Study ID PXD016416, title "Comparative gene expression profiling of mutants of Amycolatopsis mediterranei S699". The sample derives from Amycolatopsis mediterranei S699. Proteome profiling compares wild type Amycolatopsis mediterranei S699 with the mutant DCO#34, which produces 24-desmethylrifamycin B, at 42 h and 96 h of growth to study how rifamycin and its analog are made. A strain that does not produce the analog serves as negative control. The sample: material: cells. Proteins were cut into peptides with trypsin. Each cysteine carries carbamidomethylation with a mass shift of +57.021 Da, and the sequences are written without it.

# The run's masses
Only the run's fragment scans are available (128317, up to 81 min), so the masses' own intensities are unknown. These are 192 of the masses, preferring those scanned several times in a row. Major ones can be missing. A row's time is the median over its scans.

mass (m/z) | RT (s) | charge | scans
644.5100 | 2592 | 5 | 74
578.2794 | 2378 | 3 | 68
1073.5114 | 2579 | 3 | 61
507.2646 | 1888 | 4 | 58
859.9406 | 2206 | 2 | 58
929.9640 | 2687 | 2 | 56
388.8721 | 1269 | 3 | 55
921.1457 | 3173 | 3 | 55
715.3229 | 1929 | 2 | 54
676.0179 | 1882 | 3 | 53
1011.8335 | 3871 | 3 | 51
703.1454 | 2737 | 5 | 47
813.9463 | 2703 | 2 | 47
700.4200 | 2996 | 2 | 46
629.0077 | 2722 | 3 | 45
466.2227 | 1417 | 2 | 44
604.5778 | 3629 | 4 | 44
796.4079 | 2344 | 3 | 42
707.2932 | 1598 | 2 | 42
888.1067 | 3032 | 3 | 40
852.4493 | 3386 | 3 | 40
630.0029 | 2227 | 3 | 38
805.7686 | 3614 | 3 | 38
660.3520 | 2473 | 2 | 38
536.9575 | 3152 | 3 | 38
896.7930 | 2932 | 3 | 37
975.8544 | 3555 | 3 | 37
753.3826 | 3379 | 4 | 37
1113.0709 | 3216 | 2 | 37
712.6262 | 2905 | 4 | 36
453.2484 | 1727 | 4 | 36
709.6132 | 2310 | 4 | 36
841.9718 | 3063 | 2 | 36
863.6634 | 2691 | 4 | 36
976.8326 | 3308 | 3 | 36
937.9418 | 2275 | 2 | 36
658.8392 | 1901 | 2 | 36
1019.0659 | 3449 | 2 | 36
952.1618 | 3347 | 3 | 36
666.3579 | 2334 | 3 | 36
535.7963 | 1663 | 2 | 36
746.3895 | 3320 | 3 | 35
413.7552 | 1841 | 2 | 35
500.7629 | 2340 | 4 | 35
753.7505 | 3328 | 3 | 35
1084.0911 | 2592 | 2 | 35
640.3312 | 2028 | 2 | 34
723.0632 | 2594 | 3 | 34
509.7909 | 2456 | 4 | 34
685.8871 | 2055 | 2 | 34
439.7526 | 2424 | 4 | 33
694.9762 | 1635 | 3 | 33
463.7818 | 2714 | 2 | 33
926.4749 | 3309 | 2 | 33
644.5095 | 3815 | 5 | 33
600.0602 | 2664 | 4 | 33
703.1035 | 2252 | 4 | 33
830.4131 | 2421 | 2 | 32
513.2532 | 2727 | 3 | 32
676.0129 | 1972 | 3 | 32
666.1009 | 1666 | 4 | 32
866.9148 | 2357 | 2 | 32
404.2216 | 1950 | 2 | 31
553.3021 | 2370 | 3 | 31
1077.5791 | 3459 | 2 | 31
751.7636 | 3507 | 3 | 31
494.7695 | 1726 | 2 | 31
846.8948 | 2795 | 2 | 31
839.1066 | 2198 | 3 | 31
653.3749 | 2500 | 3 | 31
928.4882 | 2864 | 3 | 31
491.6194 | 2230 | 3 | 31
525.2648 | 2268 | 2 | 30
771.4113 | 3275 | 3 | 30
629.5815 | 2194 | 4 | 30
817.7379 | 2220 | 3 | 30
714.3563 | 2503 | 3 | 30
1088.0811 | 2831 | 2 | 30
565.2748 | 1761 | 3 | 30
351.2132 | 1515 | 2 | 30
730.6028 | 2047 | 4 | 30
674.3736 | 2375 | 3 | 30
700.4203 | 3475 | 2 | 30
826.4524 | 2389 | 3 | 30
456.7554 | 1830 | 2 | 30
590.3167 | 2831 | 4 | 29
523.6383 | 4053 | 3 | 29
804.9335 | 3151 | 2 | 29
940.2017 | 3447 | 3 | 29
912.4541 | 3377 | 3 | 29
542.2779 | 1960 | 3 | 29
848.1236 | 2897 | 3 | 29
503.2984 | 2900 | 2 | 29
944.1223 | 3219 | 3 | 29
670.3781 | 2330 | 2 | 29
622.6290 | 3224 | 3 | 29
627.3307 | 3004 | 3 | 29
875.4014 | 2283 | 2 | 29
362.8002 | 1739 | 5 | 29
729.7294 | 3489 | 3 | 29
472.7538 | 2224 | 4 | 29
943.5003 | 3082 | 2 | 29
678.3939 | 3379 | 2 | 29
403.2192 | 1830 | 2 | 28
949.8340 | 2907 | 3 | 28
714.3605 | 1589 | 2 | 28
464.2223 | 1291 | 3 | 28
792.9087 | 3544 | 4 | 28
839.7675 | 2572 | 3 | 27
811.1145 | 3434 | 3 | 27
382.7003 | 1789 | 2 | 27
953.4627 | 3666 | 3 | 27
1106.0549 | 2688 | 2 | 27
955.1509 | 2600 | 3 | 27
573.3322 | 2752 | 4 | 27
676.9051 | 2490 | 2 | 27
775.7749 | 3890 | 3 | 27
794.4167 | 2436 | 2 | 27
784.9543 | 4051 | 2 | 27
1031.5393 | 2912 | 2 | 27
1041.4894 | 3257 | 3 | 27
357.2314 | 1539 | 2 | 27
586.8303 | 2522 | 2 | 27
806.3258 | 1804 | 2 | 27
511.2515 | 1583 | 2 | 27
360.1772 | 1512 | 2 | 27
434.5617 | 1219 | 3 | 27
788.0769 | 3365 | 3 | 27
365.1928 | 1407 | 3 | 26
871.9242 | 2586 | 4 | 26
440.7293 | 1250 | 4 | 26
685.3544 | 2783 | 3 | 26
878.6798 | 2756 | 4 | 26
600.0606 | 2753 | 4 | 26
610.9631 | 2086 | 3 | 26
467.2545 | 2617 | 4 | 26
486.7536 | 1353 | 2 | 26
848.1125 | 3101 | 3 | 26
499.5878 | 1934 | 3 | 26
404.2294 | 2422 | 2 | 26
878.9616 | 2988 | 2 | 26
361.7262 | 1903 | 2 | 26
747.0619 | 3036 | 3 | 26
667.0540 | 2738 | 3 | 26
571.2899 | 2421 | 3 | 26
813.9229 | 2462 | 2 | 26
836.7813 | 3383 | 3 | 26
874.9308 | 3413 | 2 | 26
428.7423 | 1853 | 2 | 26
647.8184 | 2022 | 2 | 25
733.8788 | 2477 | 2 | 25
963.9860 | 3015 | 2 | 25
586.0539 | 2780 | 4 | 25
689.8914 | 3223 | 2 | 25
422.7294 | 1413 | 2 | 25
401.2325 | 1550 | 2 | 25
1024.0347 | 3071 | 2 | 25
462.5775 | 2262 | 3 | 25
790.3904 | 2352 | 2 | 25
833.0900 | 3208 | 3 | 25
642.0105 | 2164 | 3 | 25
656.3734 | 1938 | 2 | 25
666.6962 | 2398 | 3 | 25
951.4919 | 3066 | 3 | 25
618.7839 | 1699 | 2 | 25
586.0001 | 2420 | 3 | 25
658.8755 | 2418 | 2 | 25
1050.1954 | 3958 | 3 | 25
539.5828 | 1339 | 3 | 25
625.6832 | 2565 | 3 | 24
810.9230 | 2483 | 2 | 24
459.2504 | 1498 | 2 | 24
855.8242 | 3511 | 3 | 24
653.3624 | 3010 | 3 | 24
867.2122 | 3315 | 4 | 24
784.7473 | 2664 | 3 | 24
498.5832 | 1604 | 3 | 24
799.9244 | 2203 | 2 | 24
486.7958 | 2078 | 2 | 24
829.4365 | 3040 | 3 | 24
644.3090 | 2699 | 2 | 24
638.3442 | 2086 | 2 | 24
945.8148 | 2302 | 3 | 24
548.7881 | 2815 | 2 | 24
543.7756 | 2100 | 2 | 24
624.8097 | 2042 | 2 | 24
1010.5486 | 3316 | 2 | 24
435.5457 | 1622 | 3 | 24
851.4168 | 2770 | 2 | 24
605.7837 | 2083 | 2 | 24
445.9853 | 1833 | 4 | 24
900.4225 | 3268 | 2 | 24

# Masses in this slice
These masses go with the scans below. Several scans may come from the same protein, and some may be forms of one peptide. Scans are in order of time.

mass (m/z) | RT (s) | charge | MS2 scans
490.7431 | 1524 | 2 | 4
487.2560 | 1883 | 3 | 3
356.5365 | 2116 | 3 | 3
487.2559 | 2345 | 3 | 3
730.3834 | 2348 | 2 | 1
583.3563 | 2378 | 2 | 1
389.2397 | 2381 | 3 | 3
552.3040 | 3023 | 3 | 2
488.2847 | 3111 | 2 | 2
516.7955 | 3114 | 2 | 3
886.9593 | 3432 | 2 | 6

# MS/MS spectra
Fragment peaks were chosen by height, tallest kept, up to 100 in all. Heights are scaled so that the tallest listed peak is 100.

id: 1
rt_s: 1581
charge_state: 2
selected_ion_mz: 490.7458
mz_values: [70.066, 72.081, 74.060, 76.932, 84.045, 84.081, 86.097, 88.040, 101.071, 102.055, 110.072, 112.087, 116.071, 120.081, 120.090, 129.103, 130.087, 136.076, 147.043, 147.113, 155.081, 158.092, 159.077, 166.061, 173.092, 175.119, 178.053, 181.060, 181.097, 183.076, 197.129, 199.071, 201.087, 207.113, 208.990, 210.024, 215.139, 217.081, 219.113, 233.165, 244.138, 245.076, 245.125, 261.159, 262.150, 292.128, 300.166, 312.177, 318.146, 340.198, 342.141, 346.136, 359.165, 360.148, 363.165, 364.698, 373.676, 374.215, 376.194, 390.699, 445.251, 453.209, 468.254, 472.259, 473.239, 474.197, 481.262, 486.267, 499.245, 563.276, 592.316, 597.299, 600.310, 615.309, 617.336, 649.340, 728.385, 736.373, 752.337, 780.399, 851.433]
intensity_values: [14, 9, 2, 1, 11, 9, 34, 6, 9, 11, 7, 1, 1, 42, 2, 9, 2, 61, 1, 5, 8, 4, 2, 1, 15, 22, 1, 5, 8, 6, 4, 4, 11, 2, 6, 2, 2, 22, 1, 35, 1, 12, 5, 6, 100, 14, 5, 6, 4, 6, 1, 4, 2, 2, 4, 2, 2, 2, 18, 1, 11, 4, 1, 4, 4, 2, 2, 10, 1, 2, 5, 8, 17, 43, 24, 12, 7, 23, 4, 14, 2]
Rank 1: EAYQLNSR - very high, 99%
From: TetR family transcriptional regulator (RAM_43270, A0A9R0P6N1)
Matched peaks: 175.12: y1, 262.15: y2, 376.19: y3, 617.34: y5, 780.40: y6, 390.70: y6²⁺, 851.43: y7, 201.09: b2, 158.09: y1-NH3, 244.14: y2-H2O, 245.13: y2-NH3, 359.17: y3-NH3, 600.31: y5-NH3, 300.17: y5-H2O²⁺, 183.08: b2-H2O, 346.14: b3-H2O, 474.20: b4-H2O, 102.06: a1, 173.09: a2, 292.13: internal-YQ, 363.17: internal-AYQ, 84.05: imm E-H2O, 86.10: imm L/I, 101.07: imm Q, 112.09: imm R-NH3, 136.08: imm Y

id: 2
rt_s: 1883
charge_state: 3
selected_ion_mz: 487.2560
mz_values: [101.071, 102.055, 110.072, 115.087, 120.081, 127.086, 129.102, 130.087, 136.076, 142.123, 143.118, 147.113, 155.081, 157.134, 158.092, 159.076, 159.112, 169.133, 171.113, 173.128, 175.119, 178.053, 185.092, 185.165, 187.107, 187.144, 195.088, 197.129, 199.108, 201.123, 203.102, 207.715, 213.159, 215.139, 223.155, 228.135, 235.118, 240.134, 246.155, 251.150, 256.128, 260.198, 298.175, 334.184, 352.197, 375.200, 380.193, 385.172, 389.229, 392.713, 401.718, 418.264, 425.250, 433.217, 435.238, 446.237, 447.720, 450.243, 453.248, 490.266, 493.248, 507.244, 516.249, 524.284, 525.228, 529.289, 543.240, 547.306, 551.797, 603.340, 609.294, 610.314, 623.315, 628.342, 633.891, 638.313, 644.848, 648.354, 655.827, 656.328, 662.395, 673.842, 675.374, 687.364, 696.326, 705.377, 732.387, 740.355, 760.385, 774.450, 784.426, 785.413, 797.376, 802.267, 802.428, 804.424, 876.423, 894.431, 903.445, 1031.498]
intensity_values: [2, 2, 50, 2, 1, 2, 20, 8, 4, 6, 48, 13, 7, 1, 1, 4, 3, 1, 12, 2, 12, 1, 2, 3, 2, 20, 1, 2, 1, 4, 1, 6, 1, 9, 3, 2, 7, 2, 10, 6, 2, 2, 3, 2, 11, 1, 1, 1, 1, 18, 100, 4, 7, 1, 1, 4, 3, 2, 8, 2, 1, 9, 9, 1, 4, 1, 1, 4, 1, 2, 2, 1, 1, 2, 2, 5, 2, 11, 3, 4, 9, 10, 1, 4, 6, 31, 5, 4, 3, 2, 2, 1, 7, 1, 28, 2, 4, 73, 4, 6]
Rank 1: ITTLHPTSYAEAR - very high, 99%
From: Cell division protein SepF (sepF, A0A9R0NVQ4)
Matched peaks: 175.12: y1, 246.16: y2, 375.20: y3, 446.24: y4, 609.29: y5, 696.33: y6, 797.38: y7, 894.43: y8, 447.72: y8²⁺, 1031.50: y9, 516.25: y9²⁺, 623.32: y11²⁺, 673.84: y12²⁺, 215.14: b2, 158.09: y1-NH3, 876.42: y8-H2O, 507.24: y9-H2O²⁺, 197.13: b2-H2O, 298.18: b3-H2O, 187.14: a2, 352.20: internal-TLH, 453.25: internal-TTLH, 102.06: imm E, 110.07: imm H, 136.08: imm Y
Looks chimeric with: GLPGTEGTLK/2 at m/z 486.77, with 147.11: y1, 171.11: b2, 260.20: y2, 418.26: y4, 547.31: y5, 648.35: y6, 705.38: y7, 802.43: y8

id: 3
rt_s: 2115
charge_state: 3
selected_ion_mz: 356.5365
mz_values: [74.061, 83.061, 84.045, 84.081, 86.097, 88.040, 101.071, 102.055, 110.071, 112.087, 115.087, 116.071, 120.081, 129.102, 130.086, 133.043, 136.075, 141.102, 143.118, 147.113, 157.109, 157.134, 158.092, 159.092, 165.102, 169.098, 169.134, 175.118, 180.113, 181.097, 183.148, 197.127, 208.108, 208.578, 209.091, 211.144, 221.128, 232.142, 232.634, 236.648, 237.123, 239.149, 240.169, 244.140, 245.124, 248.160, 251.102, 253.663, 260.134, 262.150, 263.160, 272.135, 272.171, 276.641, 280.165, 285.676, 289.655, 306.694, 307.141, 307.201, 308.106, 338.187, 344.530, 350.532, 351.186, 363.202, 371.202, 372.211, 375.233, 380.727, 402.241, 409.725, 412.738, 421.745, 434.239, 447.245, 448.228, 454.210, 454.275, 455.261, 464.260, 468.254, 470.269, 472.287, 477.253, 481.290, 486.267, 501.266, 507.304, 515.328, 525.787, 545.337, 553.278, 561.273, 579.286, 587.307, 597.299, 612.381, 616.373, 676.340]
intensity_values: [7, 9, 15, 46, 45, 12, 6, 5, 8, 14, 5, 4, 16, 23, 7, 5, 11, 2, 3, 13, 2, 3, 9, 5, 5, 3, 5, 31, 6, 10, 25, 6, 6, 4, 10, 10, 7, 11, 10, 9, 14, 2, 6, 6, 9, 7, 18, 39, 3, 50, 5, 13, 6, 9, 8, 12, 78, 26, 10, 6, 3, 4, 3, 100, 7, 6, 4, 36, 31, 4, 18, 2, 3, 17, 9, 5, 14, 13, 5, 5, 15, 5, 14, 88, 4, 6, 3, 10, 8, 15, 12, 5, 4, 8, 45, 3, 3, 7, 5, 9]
Rank 1: QPVRDPLSR - very high, 99%
From: Cell division protein SepF (sepF, A0A9R0NVQ4)
Matched peaks: 175.12: y1, 262.15: y2, 375.23: y3, 472.29: y4, 236.65: y4²⁺, 587.31: y5, 372.21: y6²⁺, 421.75: y7²⁺, 470.27: y8²⁺, 481.29: b4, 447.25: b8²⁺, 157.11: y1-H2O, 158.09: y1-NH3, 244.14: y2-H2O, 245.12: y2-NH3, 454.28: y4-H2O, 455.26: y4-NH3, 363.20: y6-H2O²⁺, 412.74: y7-H2O²⁺, 208.11: b2-H2O, 209.09: b2-NH3, 464.26: b4-NH3, 232.14: b4-H2O²⁺, 232.63: b4-NH3²⁺, 579.29: b5-NH3, 289.66: b5-H2O²⁺, 676.34: b6-NH3, 101.07: a1, 350.53: precursor-H2O³⁺, 169.13: internal-PV-CO, 183.15: internal-PL-CO, 197.13: internal-PV, 211.14: internal-PL, 272.14: internal-RD, 371.20: internal-VRD, 468.25: internal-PVRD, 84.05: imm Q-NH3, 86.10: imm L/I, 88.04: imm D, 112.09: imm R-NH3

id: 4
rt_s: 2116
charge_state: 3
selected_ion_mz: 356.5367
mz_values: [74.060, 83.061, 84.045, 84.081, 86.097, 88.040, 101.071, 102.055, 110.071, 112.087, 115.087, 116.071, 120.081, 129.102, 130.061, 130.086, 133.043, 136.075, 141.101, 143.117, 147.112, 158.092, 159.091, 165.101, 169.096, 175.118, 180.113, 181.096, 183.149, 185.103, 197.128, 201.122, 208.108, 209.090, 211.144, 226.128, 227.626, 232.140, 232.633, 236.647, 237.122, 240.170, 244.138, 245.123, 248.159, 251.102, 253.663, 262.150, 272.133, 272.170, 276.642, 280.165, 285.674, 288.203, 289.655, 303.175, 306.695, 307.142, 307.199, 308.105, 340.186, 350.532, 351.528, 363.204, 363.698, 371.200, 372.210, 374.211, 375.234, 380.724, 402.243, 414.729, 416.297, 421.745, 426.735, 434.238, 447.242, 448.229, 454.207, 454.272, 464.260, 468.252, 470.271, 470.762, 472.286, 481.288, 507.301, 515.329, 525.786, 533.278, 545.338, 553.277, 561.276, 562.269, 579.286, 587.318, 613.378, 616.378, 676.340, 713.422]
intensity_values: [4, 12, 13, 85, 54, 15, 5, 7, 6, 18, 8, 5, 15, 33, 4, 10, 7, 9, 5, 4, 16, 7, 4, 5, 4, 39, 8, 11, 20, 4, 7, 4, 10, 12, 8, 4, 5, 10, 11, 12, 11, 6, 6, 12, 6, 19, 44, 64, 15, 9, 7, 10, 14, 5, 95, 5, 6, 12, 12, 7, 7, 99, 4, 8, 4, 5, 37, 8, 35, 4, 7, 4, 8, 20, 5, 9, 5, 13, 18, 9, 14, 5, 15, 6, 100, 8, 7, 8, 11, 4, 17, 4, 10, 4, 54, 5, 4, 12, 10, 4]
Same precursor as scan 3 and at about the same time. Recurring here: scan 3's y2, y3, y4, y4²⁺, y5, y6²⁺, y7²⁺ and y8²⁺.
Rank 1: QPVRDPLSR - very high, 99%
From: Cell division protein SepF (sepF, A0A9R0NVQ4)
Matched peaks: 175.12: y1, 262.15: y2, 375.23: y3, 472.29: y4, 236.65: y4²⁺, 587.32: y5, 372.21: y6²⁺, 421.75: y7²⁺, 470.27: y8²⁺, 481.29: b4, 447.24: b8²⁺, 158.09: y1-NH3, 244.14: y2-H2O, 245.12: y2-NH3, 454.27: y4-H2O, 363.20: y6-H2O²⁺, 363.70: y6-NH3²⁺, 208.11: b2-H2O, 209.09: b2-NH3, 464.26: b4-NH3, 232.14: b4-H2O²⁺, 232.63: b4-NH3²⁺, 579.29: b5-NH3, 289.66: b5-H2O²⁺, 676.34: b6-NH3, 101.07: a1, 350.53: precursor-H2O³⁺, 183.15: internal-PL-CO, 197.13: internal-PV, 201.12: internal-LS, 211.14: internal-PL, 272.13: internal-RD, 371.20: internal-VRD, 468.25: internal-PVRD, 84.05: imm Q-NH3, 86.10: imm L/I, 88.04: imm D, 112.09: imm R-NH3

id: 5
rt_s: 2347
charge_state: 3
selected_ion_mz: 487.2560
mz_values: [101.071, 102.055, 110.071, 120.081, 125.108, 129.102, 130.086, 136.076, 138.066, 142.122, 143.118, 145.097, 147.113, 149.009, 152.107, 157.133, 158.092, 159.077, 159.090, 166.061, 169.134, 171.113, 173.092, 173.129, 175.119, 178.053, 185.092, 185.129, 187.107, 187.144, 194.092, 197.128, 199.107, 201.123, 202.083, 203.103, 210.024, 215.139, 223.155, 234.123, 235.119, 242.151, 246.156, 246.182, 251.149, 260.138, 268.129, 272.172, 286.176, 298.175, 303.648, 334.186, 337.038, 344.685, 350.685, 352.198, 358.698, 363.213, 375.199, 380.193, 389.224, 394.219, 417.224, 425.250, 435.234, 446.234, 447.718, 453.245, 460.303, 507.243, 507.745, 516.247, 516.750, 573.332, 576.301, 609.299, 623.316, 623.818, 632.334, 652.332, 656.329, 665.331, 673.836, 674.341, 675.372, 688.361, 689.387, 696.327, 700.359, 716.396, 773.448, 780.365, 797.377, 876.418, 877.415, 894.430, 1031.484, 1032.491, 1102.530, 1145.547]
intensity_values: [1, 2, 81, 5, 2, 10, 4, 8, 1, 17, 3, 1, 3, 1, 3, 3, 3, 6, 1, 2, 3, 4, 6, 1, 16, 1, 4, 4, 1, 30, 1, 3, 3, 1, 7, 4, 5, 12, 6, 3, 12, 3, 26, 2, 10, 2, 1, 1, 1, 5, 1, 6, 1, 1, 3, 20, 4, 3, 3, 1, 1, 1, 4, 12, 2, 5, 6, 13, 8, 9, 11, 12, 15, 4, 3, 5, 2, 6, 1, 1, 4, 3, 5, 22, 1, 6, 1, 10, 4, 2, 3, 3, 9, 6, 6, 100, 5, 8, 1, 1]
Same precursor as scan 2, but 8 min later. Shared peaks include that scan's y6, y7, y8, y8²⁺, y9, y9²⁺, y11²⁺ and y12²⁺.
Rank 1: ITTLHPTSYAEAR - very high, 99%
From: Cell division protein SepF (sepF, A0A9R0NVQ4)
Matched peaks: 175.12: y1, 246.16: y2, 375.20: y3, 446.23: y4, 609.30: y5, 696.33: y6, 797.38: y7, 894.43: y8, 447.72: y8²⁺, 1031.48: y9, 516.25: y9²⁺, 623.32: y11²⁺, 673.84: y12²⁺, 215.14: b2, 158.09: y1-NH3, 876.42: y8-H2O, 507.24: y9-H2O²⁺, 665.33: y12-NH3²⁺, 197.13: b2-H2O, 298.18: b3-H2O, 417.22: b8-H2O²⁺, 187.14: a2, 171.11: internal-PT-CO, 185.09: internal-TT-H2O, 199.11: internal-PT, 203.10: internal-TT, 223.16: internal-LH-CO, 235.12: internal-HP, 251.15: internal-LH, 334.19: internal-TLH-H2O, 352.20: internal-TLH, 453.25: internal-TTLH, 102.06: imm E, 110.07: imm H, 136.08: imm Y, 507.75: y9-H2O²⁺ M+1, 516.75: y9²⁺ M+1, 877.42: y8-H2O M+1

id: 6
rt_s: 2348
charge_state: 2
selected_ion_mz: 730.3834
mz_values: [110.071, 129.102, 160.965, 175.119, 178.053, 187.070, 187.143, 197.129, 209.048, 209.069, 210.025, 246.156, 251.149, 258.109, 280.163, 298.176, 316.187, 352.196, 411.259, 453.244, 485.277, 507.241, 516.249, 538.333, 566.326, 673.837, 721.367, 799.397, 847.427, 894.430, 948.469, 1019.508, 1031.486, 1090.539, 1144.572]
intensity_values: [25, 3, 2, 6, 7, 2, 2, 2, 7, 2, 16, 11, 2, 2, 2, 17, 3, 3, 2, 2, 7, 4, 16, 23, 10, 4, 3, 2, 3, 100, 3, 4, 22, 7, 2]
Same neutral mass as scan 2, at another charge, but 8 min later. Recurring here: scan 2's y1, y2, y8, y9, y9²⁺ and y12²⁺.
Rank 1: ITTLHPTSYAEAR - very high, 99%
From: Cell division protein SepF (sepF, A0A9R0NVQ4)
Matched peaks: 175.12: y1, 246.16: y2, 894.43: y8, 1031.49: y9, 516.25: y9²⁺, 1144.57: y10, 673.84: y12²⁺, 316.19: b3, 566.33: b5, 507.24: y9-H2O²⁺, 197.13: b2-H2O, 298.18: b3-H2O, 411.26: b4-H2O, 187.14: a2, 538.33: a5, 721.37: precursor-H2O²⁺, 251.15: internal-LH, 352.20: internal-TLH, 453.24: internal-TTLH, 110.07: imm H

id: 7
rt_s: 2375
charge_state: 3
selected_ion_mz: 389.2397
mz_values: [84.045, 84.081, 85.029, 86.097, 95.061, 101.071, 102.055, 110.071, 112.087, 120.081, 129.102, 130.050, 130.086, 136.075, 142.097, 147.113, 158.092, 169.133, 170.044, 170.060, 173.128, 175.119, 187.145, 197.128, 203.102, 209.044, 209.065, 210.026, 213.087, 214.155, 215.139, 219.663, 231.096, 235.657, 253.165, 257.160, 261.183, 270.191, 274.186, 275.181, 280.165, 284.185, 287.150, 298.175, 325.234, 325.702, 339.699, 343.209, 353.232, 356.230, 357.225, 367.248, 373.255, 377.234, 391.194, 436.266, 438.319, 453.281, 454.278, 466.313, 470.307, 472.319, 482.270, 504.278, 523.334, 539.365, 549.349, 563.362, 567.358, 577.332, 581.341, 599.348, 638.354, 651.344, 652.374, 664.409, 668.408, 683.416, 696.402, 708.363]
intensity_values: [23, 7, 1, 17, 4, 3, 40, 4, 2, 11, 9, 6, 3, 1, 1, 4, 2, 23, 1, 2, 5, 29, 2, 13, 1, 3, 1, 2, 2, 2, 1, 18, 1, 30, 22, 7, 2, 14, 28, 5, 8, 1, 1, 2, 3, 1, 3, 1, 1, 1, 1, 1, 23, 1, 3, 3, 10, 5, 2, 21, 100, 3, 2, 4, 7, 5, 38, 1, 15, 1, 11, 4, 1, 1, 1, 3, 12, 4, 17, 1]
Rank 1: LRPVTEPVVR - very high, 99%
From: Cell division protein SepF (sepF, A0A9R0NVQ4)
Matched peaks: 175.12: y1, 274.19: y2, 373.26: y3, 470.31: y4, 235.66: y4²⁺, 599.35: y5, 270.19: b2, 367.25: b3, 466.31: b4, 567.36: b5, 284.19: b5²⁺, 696.40: b6, 158.09: y1-NH3, 257.16: y2-NH3, 356.23: y3-NH3, 453.28: y4-NH3, 581.34: y5-H2O, 253.17: b2-NH3, 549.35: b5-H2O, 275.18: b5-H2O²⁺, 339.70: b6-H2O²⁺, 438.32: a4, 539.37: a5, 668.41: a6, 169.13: internal-PV-CO, 197.13: internal-PV, 203.10: internal-TE-CO, 213.09: internal-TE-H2O, 231.10: internal-TE, 280.17: internal-PVT-H2O, 298.18: internal-PVT, 454.28: internal-RPVT, 84.05: imm E-H2O, 86.10: imm L/I, 102.06: imm E, 112.09: imm R-NH3

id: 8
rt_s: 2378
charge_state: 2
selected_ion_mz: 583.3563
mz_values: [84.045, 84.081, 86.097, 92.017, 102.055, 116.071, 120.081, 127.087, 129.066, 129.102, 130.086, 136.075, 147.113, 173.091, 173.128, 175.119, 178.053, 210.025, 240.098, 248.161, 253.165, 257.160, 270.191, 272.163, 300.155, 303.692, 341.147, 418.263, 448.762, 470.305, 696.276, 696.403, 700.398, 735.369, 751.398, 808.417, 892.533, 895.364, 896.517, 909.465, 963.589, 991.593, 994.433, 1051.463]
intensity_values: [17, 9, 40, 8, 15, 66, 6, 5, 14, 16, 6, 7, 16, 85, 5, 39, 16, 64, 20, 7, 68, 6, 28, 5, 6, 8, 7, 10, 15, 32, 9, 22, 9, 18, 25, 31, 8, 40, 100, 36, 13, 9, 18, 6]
Same neutral mass as scan 7, in a different charge state and at about the same time. Recurring here: scan 7's b2, b6, y1 and y4.
Rank 1: LRPVTEPVVR - very high, 99%
From: Cell division protein SepF (sepF, A0A9R0NVQ4)
Matched peaks: 175.12: y1, 470.31: y4, 700.40: y6, 896.52: y8, 448.76: y8²⁺, 270.19: b2, 696.40: b6, 892.53: b8, 991.59: b9, 257.16: y2-NH3, 253.17: b2-NH3, 84.05: imm E-H2O, 86.10: imm L/I, 102.06: imm E
Looks chimeric with: EQTGGFEGLTK/2 at m/z 583.79, with 147.11: y1, 248.16: y2, 418.26: y4, 751.40: y7, 808.42: y8, 909.47: y9

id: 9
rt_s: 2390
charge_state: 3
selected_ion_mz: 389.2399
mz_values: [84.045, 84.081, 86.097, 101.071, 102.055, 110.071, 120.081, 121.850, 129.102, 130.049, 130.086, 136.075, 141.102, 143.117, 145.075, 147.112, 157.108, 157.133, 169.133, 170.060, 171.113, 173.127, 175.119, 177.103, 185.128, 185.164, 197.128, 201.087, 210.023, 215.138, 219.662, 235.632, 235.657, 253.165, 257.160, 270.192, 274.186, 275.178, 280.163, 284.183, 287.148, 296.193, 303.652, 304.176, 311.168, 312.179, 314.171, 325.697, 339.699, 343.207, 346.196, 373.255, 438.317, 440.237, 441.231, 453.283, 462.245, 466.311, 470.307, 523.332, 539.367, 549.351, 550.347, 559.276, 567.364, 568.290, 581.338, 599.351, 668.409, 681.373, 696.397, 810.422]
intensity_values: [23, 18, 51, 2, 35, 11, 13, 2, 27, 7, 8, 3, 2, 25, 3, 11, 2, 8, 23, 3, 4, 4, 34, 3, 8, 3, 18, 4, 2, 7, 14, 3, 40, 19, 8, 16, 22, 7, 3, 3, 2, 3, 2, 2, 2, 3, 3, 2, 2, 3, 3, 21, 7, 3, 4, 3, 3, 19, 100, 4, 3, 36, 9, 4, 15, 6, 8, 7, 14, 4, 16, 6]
Same neutral mass as scan 8, in a different charge state and at about the same time. Recurring here: scan 8's b2, b6, y1 and y4.
Rank 1: LRPVTEPVVR - very high, 99%
From: Cell division protein SepF (sepF, A0A9R0NVQ4)
Matched peaks: 175.12: y1, 274.19: y2, 373.26: y3, 470.31: y4, 235.66: y4²⁺, 599.35: y5, 270.19: b2, 466.31: b4, 567.36: b5, 284.18: b5²⁺, 696.40: b6, 157.11: y1-H2O, 257.16: y2-NH3, 453.28: y4-NH3, 581.34: y5-H2O, 253.17: b2-NH3, 549.35: b5-H2O, 275.18: b5-H2O²⁺, 339.70: b6-H2O²⁺, 438.32: a4, 539.37: a5, 668.41: a6, 169.13: internal-PV-CO, 197.13: internal-PV, 84.05: imm E-H2O, 86.10: imm L/I, 102.06: imm E

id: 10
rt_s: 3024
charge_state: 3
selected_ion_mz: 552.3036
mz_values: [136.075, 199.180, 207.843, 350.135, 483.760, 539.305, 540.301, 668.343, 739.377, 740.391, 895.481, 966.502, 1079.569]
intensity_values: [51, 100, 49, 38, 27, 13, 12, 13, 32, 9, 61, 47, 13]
Rank 1: LIGEYLAGVAEHLNR - high, 90%
From: TetR family transcriptional regulator (RAM_43270, A0A9R0P6N1)
Matched peaks: 539.31: y4, 668.34: y5, 739.38: y6, 895.48: y8, 966.50: y9, 483.76: y9²⁺, 540.30: y10²⁺, 199.18: a2, 350.14: internal-GEY, 136.08: imm Y

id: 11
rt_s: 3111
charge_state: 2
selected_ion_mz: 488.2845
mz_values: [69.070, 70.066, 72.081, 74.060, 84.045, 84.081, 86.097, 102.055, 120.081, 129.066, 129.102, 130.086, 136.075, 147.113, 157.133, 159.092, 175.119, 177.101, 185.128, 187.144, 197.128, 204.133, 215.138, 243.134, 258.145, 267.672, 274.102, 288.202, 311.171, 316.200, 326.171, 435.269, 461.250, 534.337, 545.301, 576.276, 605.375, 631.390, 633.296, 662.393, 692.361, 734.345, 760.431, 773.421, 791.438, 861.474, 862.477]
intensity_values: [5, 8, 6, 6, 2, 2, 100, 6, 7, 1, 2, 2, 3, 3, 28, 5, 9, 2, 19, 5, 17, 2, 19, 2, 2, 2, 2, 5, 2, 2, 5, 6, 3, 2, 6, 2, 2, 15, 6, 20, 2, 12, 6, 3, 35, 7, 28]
Rank 1: IAEGGLFLR - very high, 99%
From: Cell division protein SepF (sepF, A0A9R0NVQ4)
Matched peaks: 175.12: y1, 288.20: y2, 435.27: y3, 605.38: y5, 662.39: y6, 791.44: y7, 862.48: y8, 185.13: b2, 773.42: y7-H2O, 157.13: a2, 84.05: imm E-H2O, 86.10: imm L/I, 102.06: imm E, 120.08: imm F

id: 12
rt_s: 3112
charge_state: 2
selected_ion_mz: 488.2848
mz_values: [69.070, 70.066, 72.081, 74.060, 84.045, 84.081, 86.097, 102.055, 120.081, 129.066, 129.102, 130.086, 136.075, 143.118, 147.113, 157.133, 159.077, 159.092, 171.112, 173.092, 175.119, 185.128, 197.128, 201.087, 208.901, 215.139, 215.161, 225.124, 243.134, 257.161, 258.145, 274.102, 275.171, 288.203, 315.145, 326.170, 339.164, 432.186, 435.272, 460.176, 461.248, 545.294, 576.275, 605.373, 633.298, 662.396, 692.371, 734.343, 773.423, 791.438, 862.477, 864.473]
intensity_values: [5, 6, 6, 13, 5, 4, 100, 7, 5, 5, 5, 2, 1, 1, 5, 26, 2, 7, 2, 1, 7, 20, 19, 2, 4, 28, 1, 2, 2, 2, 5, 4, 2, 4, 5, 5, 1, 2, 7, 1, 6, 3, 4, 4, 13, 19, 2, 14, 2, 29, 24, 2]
Same precursor as scan 11 and at about the same time. The peaks in common include that scan's b2, y1, y2, y3, y5, y6, y7 and y8.
Rank 1: IAEGGLFLR - very high, 99%
From: Cell division protein SepF (sepF, A0A9R0NVQ4)
Matched peaks: 175.12: y1, 288.20: y2, 435.27: y3, 605.37: y5, 662.40: y6, 791.44: y7, 862.48: y8, 185.13: b2, 773.42: y7-H2O, 157.13: a2, 143.12: internal-GL-CO, 171.11: internal-GL, 173.09: internal-AE-CO, 201.09: internal-AE, 84.05: imm E-H2O, 86.10: imm L/I, 102.06: imm E, 120.08: imm F

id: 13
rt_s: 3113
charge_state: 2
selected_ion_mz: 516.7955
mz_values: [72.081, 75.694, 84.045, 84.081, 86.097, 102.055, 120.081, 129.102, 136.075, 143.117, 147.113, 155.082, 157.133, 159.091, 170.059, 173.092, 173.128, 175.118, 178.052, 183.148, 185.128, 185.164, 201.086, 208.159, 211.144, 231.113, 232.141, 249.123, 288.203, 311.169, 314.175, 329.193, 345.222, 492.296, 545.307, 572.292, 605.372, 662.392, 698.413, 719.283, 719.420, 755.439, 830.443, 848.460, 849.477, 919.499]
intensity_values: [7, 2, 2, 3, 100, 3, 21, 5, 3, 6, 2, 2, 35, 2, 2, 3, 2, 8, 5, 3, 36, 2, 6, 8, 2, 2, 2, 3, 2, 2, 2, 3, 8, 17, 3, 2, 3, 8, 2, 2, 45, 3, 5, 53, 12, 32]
Relative to scan 12, this peptide measures about 57.02 Da heavier. Shared peaks include scan 12's b2. Shifted by that mass: scan 12's y1 to 232.14 (y2 here), y2 to 345.22 (y3 here), y3 to 492.30 (y4 here), y5 to 662.39 (y6 here), y6 to 719.42 (y7 here).
Rank 1: IAEGGLFLRG - very high, 99%
From: Cell division protein SepF (sepF, A0A9R0NVQ4)
Matched peaks: 232.14: y2, 345.22: y3, 492.30: y4, 605.37: y5, 662.39: y6, 719.42: y7, 848.46: y8, 919.50: y9, 185.13: b2, 314.18: b3, 830.44: y8-H2O, 157.13: a2, 173.09: internal-AE-CO, 201.09: internal-AE, 84.05: imm E-H2O, 86.10: imm L/I, 102.06: imm E, 120.08: imm F

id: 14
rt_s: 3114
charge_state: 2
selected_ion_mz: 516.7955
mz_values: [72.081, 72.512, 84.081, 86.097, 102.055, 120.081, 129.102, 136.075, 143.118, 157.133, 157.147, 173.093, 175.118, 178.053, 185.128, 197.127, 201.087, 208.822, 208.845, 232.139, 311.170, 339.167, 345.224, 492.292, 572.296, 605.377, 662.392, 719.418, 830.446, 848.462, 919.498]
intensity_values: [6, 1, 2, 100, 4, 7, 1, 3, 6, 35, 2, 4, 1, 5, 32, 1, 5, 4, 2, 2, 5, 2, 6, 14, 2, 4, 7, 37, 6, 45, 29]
Same precursor as scan 13 and at about the same time. The peaks in common include that scan's y2, y3, y4, y5, y6, y7, y8 and y9.
Rank 1: IAEGGLFLRG - very high, 99%
From: Cell division protein SepF (sepF, A0A9R0NVQ4)
Matched peaks: 232.14: y2, 345.22: y3, 492.29: y4, 605.38: y5, 662.39: y6, 719.42: y7, 848.46: y8, 919.50: y9, 185.13: b2, 830.45: y8-H2O, 157.13: a2, 173.09: internal-AE-CO, 201.09: internal-AE, 86.10: imm L/I, 102.06: imm E, 120.08: imm F

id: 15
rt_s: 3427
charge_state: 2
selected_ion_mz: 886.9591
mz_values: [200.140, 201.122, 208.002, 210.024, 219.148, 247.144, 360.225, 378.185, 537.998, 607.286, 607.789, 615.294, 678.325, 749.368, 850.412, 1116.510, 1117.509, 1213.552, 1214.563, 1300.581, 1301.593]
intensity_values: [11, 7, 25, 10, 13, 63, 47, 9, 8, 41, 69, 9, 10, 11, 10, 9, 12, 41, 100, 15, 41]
Rank 1: VFLLSPPDVDVTAEDR - high, 90%
From: Cell division protein SepF (sepF, A0A9R0NVQ4)
Matched peaks: 1116.51: y10, 1213.55: y11, 607.29: y11²⁺, 1300.58: y12, 247.14: b2, 360.23: b3, 219.15: a2, 201.12: internal-LS

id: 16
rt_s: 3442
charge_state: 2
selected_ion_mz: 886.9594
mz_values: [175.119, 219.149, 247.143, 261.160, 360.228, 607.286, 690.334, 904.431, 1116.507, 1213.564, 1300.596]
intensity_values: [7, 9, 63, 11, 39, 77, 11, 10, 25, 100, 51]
The same precursor as scan 15 and at about the same time. The peaks in common include scan 15's b2, b3, y10, y11, y11²⁺ and y12.
Rank 1: VFLLSPPDVDVTAEDR - very high, 99%
From: Cell division protein SepF (sepF, A0A9R0NVQ4)
Matched peaks: 175.12: y1, 690.33: y6, 904.43: y8, 1116.51: y10, 1213.56: y11, 607.29: y11²⁺, 1300.60: y12, 247.14: b2, 360.23: b3, 219.15: a2, 261.16: internal-FL

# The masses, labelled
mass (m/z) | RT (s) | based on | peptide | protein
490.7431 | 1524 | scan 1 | EAYQLNSR | TetR family transcriptional regulator (A0A9R0P6N1)
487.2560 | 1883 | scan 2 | ITTLHPTSYAEAR | sepF
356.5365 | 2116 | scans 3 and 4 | QPVRDPLSR | sepF
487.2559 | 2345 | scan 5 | ITTLHPTSYAEAR | sepF
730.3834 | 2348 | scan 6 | ITTLHPTSYAEAR | sepF
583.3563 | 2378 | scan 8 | LRPVTEPVVR | sepF
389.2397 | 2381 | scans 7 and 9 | LRPVTEPVVR | sepF
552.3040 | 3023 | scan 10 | LIGEYLAGVAEHLNR | TetR family transcriptional regulator (A0A9R0P6N1)
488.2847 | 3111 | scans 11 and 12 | IAEGGLFLR | sepF
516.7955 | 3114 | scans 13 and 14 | IAEGGLFLRG | sepF
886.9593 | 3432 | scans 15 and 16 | VFLLSPPDVDVTAEDR | sepF

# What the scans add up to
- Scans 1 and 10: 2 peptides of TetR family transcriptional regulator (RAM_43270, A0A9R0P6N1). These scans cover residues 87-101 and 118-125 of its 193 residues.
- Scans 2, 3, 4, 5, 6, 7, 8, 9, 11, 12, 13, 14, 15 and 16: 6 peptides of Cell division protein SepF (sepF, A0A9R0NVQ4). These scans cover residues 93-124, 173-188 and 191-200 of its 200 residues.